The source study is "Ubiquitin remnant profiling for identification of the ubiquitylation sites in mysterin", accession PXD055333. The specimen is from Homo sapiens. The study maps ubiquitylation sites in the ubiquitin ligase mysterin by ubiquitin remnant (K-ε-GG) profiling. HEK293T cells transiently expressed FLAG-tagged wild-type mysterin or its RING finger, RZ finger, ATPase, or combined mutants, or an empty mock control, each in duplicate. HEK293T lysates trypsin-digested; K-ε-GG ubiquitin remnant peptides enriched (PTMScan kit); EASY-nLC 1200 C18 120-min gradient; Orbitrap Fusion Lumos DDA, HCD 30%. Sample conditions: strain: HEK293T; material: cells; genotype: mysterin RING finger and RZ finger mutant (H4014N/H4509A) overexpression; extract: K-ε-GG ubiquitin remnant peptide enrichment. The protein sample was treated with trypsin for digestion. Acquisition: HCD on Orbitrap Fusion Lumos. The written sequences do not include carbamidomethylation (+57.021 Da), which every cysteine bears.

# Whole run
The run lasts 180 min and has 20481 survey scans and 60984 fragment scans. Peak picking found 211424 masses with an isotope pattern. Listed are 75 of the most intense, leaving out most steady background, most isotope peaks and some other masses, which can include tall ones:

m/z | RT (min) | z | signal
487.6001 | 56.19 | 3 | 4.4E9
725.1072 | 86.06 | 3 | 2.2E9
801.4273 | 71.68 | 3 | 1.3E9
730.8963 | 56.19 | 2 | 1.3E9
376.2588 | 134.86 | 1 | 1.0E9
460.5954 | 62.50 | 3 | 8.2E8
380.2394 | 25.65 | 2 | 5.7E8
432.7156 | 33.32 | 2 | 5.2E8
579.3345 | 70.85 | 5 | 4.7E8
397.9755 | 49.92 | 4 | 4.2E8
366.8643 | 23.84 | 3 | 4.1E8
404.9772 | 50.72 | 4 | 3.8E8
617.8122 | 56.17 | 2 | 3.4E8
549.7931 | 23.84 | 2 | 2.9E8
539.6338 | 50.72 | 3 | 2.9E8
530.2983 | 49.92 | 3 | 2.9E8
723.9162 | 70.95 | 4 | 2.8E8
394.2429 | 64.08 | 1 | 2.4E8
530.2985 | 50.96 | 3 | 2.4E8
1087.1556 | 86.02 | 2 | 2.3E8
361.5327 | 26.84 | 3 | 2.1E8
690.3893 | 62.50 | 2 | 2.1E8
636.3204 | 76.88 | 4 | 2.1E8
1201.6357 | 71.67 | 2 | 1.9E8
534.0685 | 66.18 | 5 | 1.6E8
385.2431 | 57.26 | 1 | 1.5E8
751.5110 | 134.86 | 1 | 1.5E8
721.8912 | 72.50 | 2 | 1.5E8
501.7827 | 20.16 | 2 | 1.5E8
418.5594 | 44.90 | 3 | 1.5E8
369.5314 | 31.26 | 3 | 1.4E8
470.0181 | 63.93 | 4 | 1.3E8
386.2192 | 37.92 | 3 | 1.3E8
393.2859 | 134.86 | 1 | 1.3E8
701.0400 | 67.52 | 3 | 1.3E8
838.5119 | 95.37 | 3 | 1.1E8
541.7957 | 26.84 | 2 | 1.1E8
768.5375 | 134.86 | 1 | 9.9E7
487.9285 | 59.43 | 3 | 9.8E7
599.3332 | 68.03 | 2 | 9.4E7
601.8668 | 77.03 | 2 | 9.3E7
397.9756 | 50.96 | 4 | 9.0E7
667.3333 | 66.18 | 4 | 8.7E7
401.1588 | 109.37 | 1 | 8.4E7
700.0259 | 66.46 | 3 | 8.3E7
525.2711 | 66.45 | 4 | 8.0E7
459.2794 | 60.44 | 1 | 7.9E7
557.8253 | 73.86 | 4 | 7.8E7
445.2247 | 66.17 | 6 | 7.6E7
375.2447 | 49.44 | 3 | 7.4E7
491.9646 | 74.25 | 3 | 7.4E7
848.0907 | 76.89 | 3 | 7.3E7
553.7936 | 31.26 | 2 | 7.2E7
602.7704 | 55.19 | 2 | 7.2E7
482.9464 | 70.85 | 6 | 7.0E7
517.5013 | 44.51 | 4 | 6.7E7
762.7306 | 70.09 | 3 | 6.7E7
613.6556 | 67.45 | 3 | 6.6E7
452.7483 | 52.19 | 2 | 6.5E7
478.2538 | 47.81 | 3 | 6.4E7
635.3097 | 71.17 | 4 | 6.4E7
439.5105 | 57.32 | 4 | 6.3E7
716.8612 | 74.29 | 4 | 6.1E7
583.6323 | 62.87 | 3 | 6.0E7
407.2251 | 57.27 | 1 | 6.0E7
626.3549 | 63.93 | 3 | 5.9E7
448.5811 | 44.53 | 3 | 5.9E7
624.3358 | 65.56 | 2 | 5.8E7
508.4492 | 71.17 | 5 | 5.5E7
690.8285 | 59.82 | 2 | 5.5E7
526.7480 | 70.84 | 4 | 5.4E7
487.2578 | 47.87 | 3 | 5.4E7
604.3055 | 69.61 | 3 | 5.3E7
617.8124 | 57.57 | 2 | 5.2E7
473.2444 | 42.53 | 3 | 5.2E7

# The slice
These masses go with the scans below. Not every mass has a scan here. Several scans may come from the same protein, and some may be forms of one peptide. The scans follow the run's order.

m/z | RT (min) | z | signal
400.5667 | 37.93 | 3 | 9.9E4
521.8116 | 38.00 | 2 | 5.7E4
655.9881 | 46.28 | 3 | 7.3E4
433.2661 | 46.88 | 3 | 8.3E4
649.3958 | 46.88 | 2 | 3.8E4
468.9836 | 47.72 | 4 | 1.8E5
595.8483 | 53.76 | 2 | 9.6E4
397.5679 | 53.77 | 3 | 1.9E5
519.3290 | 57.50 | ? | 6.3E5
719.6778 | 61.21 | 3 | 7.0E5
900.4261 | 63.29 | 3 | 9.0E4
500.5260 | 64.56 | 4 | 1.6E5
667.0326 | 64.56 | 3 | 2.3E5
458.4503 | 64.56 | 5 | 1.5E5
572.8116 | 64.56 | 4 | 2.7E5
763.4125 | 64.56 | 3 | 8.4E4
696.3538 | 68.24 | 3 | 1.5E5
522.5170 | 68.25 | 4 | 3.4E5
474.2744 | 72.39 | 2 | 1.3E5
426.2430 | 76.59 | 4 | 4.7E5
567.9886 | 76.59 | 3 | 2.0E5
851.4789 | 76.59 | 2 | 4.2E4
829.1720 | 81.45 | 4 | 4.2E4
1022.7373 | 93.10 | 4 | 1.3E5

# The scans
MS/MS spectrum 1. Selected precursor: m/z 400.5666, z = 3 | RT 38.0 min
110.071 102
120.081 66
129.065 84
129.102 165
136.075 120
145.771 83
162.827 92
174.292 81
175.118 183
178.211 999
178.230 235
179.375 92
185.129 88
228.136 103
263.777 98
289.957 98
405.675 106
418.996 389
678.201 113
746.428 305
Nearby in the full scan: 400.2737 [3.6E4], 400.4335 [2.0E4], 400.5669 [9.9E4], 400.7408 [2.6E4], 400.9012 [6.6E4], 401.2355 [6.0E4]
Assignments: no assignments
Possible identities: no reliable match

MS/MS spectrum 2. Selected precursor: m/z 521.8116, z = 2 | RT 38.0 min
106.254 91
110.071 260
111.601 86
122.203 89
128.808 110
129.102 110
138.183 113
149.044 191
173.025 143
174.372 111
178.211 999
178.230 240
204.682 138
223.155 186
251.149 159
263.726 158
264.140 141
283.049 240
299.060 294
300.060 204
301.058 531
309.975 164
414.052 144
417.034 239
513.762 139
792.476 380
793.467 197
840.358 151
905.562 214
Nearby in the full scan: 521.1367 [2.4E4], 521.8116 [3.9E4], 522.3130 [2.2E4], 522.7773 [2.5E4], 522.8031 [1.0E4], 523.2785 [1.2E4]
Assignments: 110.071 -> Imm-H; 223.155 -> a2; 251.149 -> b2; 792.476 -> y5; 905.562 -> y6
Possible identities: {"HLK[+114.0429]IVYR": "very likely, 90%"}
From: Large ribosomal subunit protein eL37 (RPL37, P61927)

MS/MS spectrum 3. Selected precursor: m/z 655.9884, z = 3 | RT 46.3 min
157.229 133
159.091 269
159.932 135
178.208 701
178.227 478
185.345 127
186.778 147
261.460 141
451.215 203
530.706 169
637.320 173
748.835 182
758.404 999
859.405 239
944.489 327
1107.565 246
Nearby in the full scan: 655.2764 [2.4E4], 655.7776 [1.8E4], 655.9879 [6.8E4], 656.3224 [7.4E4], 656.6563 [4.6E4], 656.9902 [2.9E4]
Assignments: 159.091 -> Imm-W; 758.404 -> y6; 859.405 -> b7; 944.489 -> y7; 1107.565 -> y8
Possible identities: {"GSLK[+114.0429]CAQYWPQKEEK": "toss-up, 60%"}
From: Tyrosine-protein phosphatase non-receptor type 1 (PTPN1, P18031), if the peptide is right

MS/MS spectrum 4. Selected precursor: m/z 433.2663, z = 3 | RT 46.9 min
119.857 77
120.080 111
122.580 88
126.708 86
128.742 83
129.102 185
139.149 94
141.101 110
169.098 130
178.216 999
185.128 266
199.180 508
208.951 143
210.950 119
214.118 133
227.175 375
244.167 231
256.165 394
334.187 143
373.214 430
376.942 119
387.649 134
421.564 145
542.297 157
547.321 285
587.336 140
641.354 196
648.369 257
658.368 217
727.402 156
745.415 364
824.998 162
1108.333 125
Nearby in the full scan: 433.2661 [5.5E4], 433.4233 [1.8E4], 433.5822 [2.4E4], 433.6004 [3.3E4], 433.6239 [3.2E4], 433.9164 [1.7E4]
Assignments: 129.102 -> y1-H2O; 199.180 -> a2; 214.118 -> internal AAA; 227.175 -> b2; 256.165 -> internal LAA; 373.214 -> y6(2+); 547.321 -> y4; 648.369 -> y5; 745.415 -> y6
Possible identities: {"ILLAAAPTSK[+114.0429]AK": "very likely, 85%", "ILLAAAPTSKAK[+114.0429]": "long shot, 5%"}
From: Striatin-interacting protein 1 (STRIP1, Q5VSL9) (or a close relative)

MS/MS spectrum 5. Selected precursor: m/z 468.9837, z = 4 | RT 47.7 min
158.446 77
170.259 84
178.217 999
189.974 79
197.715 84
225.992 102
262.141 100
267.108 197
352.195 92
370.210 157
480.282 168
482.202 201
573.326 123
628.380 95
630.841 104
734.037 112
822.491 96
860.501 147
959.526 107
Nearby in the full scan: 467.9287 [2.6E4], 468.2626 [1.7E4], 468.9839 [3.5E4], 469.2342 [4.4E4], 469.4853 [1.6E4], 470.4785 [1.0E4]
Assignments: 262.141 -> y2; 267.108 -> b2; 480.282 -> y7(2+); 482.202 -> b4; 573.326 -> y9(2+); 630.841 -> y10(2+); 860.501 -> y6
Possible identities: {"HESQMDSVVK[+114.0429]DLKDK": "toss-up, 60%", "HESQMDSVVKDLK[+114.0429]DK": "toss-up, 40%"}
From: Receptor expression-enhancing protein 5 (REEP5, Q00765)

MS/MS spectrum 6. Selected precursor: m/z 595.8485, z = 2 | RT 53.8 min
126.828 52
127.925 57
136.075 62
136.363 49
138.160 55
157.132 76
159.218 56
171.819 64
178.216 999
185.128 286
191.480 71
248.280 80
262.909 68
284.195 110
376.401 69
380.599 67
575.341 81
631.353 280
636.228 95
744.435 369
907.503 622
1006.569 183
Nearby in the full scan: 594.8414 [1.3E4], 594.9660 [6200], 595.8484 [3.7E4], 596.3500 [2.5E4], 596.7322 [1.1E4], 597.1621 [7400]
Assignments: 136.075 -> Imm-Y; 157.132 -> a2; 185.128 -> b2; 284.195 -> b3; 631.353 -> y4; 744.435 -> y5; 907.503 -> y6; 1006.569 -> y7
Possible identities: {"LAVYIDK[+114.0429]VR": "near certain, 99%"}
From: Lamin-B1 (LMNB1, P20700)

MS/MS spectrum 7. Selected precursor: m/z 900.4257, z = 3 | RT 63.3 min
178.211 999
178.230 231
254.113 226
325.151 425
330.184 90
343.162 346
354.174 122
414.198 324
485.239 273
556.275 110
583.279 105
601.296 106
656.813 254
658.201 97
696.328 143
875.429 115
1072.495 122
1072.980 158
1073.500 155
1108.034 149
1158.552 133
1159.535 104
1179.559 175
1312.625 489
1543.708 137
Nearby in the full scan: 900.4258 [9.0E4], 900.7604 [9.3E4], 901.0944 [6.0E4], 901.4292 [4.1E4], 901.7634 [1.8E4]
Assignments: 254.113 -> b3-H2O; 325.151 -> b4-H2O; 343.162 -> b4; 414.198 -> b5; 485.239 -> b6; 556.275 -> b7; 656.813 -> y13(2+); 696.328 -> b9-H2O; 875.429 -> y8; 1072.495 -> y24(2+); 1108.034 -> y25(2+); 1158.552 -> y11; 1312.625 -> y13; 1543.708 -> y16
Possible identities: {"[+42.0106]-AASAAAASAAAASAASGSPGPGEGSAGGEK[+114.0429]R": "very likely, 90%"}
From: Transcription intermediary factor 1-beta (TRIM28, Q13263)

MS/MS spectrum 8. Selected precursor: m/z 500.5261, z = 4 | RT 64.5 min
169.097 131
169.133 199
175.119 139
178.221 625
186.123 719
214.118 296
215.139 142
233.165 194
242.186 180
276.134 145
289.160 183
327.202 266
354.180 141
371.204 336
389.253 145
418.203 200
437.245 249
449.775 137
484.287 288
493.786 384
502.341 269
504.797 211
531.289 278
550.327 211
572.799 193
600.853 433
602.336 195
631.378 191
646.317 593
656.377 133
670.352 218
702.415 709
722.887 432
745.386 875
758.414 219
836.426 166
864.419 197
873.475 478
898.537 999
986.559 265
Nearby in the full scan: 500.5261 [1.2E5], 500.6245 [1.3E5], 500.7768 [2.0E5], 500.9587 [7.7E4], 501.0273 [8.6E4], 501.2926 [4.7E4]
Assignments: 175.119 -> y1; 215.139 -> internal TL; 242.186 -> internal LK; 289.160 -> y2; 354.180 -> b2-NH3; 371.204 -> b2; 418.203 -> y3; 437.245 -> y7(2+); 484.287 -> b3; 493.786 -> y8(2+); 531.289 -> y4; 550.327 -> y9(2+); 600.853 -> y10(2+); 646.317 -> y5; 670.352 -> b5; 722.887 -> y12(2+); 745.386 -> y6; 758.414 -> y13(2+); 873.475 -> y7; 986.559 -> y8
Possible identities: {"K[+114.0429]QLADETLLKVDLENR": "near certain, 99%"}
From: Lamin-B1 (LMNB1, P20700)

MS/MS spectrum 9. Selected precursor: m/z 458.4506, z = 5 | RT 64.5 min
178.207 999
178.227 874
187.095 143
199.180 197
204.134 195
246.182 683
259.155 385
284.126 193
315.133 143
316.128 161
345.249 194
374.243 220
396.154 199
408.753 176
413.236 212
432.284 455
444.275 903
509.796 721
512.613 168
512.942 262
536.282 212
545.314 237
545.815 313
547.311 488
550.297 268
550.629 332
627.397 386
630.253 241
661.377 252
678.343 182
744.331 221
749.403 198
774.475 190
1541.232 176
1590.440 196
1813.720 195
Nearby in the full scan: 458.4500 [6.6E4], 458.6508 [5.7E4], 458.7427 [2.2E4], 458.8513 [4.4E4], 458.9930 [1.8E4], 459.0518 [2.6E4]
Assignments: 199.180 -> a2; 246.182 -> y2; 345.249 -> y3; 432.284 -> y4; 444.275 -> b7(2+); 547.311 -> y5; 627.397 -> b5; 678.343 -> y6; 774.475 -> b6
Possible identities: {"IIRPFFLK[+114.0429]HESQMDSVVK": "very likely, 90%"}
From: Receptor expression-enhancing protein 5 (REEP5, Q00765)

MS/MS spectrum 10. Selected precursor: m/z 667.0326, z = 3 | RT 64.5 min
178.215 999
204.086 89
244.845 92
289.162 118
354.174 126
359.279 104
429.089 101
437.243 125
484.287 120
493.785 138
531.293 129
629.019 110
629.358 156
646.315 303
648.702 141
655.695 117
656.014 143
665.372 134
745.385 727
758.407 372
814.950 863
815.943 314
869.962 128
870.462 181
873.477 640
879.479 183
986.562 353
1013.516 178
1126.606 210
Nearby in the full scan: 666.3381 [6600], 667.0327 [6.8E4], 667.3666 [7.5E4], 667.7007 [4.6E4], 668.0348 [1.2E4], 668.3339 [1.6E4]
Same neutral mass as scan 8, in a different charge state and at about the same time. Shared peaks include scan 8's y4, y5, y6, y7, y7(2+), y8, y8(2+) and y13(2+).
Assignments: 289.162 -> y2; 354.174 -> b2-NH3; 437.243 -> y7(2+); 484.287 -> b3; 493.785 -> y8(2+); 531.293 -> y4; 646.315 -> y5; 665.372 -> y11(2+); 745.385 -> y6; 758.407 -> y13(2+); 814.950 -> y14(2+); 869.962 -> y15-H2O(2+); 870.462 -> y15-NH3(2+); 873.477 -> y7; 986.562 -> y8; 1013.516 -> b8; 1126.606 -> b9
Possible identities: {"K[+114.0429]QLADETLLKVDLENR": "near certain, 99%"}
From: Lamin-B1 (LMNB1, P20700)

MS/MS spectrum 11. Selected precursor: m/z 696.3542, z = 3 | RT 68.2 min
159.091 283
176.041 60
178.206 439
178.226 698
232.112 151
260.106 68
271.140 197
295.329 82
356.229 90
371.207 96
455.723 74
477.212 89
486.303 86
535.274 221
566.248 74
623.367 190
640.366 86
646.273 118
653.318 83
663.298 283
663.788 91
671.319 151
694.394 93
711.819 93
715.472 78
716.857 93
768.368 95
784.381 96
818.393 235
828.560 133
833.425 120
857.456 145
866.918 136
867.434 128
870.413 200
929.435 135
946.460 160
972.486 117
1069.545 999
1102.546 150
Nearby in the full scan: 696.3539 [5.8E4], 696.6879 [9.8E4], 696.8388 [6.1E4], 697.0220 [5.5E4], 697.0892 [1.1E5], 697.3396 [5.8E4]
Assignments: 159.091 -> Imm-W; 356.229 -> b2; 477.212 -> internal SFQN; 486.303 -> y4; 535.274 -> y9(2+); 623.367 -> y5; 694.394 -> y6; 857.456 -> y7; 972.486 -> y8; 1069.545 -> y9
Possible identities: {"LK[+114.0429]SFQNWPDYAHLTPR": "very likely, 90%"}
From: E3 ubiquitin-protein ligase XIAP (XIAP, P98170)

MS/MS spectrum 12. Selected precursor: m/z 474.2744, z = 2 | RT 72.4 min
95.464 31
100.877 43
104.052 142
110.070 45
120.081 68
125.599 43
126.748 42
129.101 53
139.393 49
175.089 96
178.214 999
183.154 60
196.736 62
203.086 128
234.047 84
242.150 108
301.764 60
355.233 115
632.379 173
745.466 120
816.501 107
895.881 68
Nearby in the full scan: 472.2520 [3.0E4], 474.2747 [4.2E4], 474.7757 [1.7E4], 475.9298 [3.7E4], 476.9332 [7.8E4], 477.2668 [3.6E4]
Assignments: 104.052 -> Imm-M; 129.101 -> y1-H2O; 175.089 -> a2; 203.086 -> b2; 355.233 -> internal ILQ; 632.379 -> y5; 745.466 -> y6; 816.501 -> y7
Possible identities: {"MAILQIMK": "very likely, 90%"}
From: Transcription intermediary factor 1-beta (TRIM28, Q13263)

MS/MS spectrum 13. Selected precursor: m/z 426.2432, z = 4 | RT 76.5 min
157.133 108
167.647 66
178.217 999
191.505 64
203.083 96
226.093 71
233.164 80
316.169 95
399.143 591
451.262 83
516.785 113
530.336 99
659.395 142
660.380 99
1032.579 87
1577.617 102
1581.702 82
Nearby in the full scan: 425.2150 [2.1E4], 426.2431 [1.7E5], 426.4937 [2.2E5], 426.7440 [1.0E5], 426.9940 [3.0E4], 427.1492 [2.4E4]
Assignments: 203.083 -> b2; 316.169 -> b3; 451.262 -> y6(2+); 516.785 -> y7(2+); 530.336 -> y4; 659.395 -> y5; 1032.579 -> y7
Possible identities: {"MAILQIMK[+114.0429]ELNKR": "near certain, 99%"}
From: Transcription intermediary factor 1-beta (TRIM28, Q13263)

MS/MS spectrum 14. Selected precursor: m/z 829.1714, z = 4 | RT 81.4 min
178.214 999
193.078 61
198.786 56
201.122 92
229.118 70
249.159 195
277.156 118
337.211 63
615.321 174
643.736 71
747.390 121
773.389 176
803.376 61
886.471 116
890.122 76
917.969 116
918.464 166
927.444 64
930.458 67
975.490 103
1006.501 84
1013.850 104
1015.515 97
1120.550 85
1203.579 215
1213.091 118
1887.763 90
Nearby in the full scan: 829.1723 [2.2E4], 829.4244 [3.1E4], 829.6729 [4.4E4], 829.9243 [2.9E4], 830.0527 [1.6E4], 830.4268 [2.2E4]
Assignments: 249.159 -> a2; 277.156 -> b2; 747.390 -> y12(2+); 917.969 -> y15(2+); 918.464 -> y7; 975.490 -> y23(3+); 1120.550 -> y18(2+); 1203.579 -> b9; 1213.091 -> y20(2+)
Possible identities: {"YLLEQK[+114.0429]GQEYINNIHLTHSLEECLVR": "very likely, 90%"}
From: E3 ubiquitin-protein ligase XIAP (XIAP, P98170)

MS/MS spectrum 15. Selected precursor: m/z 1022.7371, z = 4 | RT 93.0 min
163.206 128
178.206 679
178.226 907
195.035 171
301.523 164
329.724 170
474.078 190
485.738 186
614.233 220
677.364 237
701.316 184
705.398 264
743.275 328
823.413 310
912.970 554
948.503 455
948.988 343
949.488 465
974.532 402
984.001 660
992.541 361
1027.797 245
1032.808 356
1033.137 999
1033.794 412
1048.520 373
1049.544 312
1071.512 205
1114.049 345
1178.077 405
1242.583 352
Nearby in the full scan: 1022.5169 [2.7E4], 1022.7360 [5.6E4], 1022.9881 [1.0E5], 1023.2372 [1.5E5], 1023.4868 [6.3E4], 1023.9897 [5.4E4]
Assignments: 485.738 -> y8(2+); 614.233 -> internal PEEEE; 677.364 -> b5; 743.275 -> internal PEEEEE; 823.413 -> y7; 912.970 -> y16(2+); 974.532 -> b8-H2O; 984.001 -> y18(2+); 992.541 -> b8; 1032.808 -> y27(3+); 1033.137 -> y27(3+) isotope; 1048.520 -> y19(2+)
Possible identities: {"STVFK[+114.0429]TTIPEEEEEEEEAAGVVVEEELFHQQGTPR": "toss-up, 60%"}
From: Lamin-B1 (LMNB1, P20700), if the peptide is right

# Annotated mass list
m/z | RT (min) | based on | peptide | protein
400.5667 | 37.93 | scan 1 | unknown | -
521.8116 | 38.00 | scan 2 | HLK[+114.0429]IVYR | RPL37
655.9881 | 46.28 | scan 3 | GSLK[+114.0429]CAQYWPQKEEK (uncertain) | PTPN1, if the peptide is right
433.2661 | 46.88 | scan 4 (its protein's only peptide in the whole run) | ILLAAAPTSK[+114.0429]AK (site uncertain) | STRIP1 (or a close relative) (rests on one peptide)
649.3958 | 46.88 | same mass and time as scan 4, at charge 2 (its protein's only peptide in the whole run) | ILLAAAPTSK[+114.0429]AK (site uncertain) | STRIP1 (or a close relative) (rests on one peptide)
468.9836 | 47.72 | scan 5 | HESQMDSVVK[+114.0429]DLKDK (site uncertain) | REEP5
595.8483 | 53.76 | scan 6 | LAVYIDK[+114.0429]VR | LMNB1
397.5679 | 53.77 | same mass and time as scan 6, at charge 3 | LAVYIDK[+114.0429]VR | LMNB1
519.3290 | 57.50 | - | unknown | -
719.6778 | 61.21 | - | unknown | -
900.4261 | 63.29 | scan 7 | [+42.0106]-AASAAAASAAAASAASGSPGPGEGSAGGEK[+114.0429]R | TRIM28
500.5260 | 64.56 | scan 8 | K[+114.0429]QLADETLLKVDLENR | LMNB1
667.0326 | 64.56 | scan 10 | K[+114.0429]QLADETLLKVDLENR | LMNB1
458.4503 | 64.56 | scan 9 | IIRPFFLK[+114.0429]HESQMDSVVK | REEP5
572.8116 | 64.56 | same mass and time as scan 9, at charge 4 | IIRPFFLK[+114.0429]HESQMDSVVK | REEP5
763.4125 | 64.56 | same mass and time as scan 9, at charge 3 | IIRPFFLK[+114.0429]HESQMDSVVK | REEP5
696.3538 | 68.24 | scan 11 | LK[+114.0429]SFQNWPDYAHLTPR | XIAP
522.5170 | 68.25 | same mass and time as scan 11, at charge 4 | LK[+114.0429]SFQNWPDYAHLTPR | XIAP
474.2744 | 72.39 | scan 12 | MAILQIMK | TRIM28
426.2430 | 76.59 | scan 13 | MAILQIMK[+114.0429]ELNKR | TRIM28
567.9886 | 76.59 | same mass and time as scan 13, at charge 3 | MAILQIMK[+114.0429]ELNKR | TRIM28
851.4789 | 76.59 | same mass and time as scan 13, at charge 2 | MAILQIMK[+114.0429]ELNKR | TRIM28
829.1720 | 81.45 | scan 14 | YLLEQK[+114.0429]GQEYINNIHLTHSLEECLVR | XIAP
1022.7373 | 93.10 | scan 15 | STVFK[+114.0429]TTIPEEEEEEEEAAGVVVEEELFHQQGTPR (uncertain) | LMNB1, if the peptide is right

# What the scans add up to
- Scans 5 and 9: 2 peptides of Receptor expression-enhancing protein 5 (REEP5, Q00765). These scans cover residues 140-162 of its 189 residues.
- Scans 6, 8 and 10: 2 peptides of Lamin-B1 (LMNB1, P20700). These scans cover residues 43-51 and 182-197 of its 586 residues. Scan 15 may belong here too.
- Scans 7, 12 and 13: 3 peptides of Transcription intermediary factor 1-beta (TRIM28, Q13263). These scans cover residues 2-32 and 297-309 of its 835 residues.
- Scans 11 and 14: 2 peptides of E3 ubiquitin-protein ligase XIAP (XIAP, P98170). These scans cover residues 167-182 and 329-354 of its 497 residues.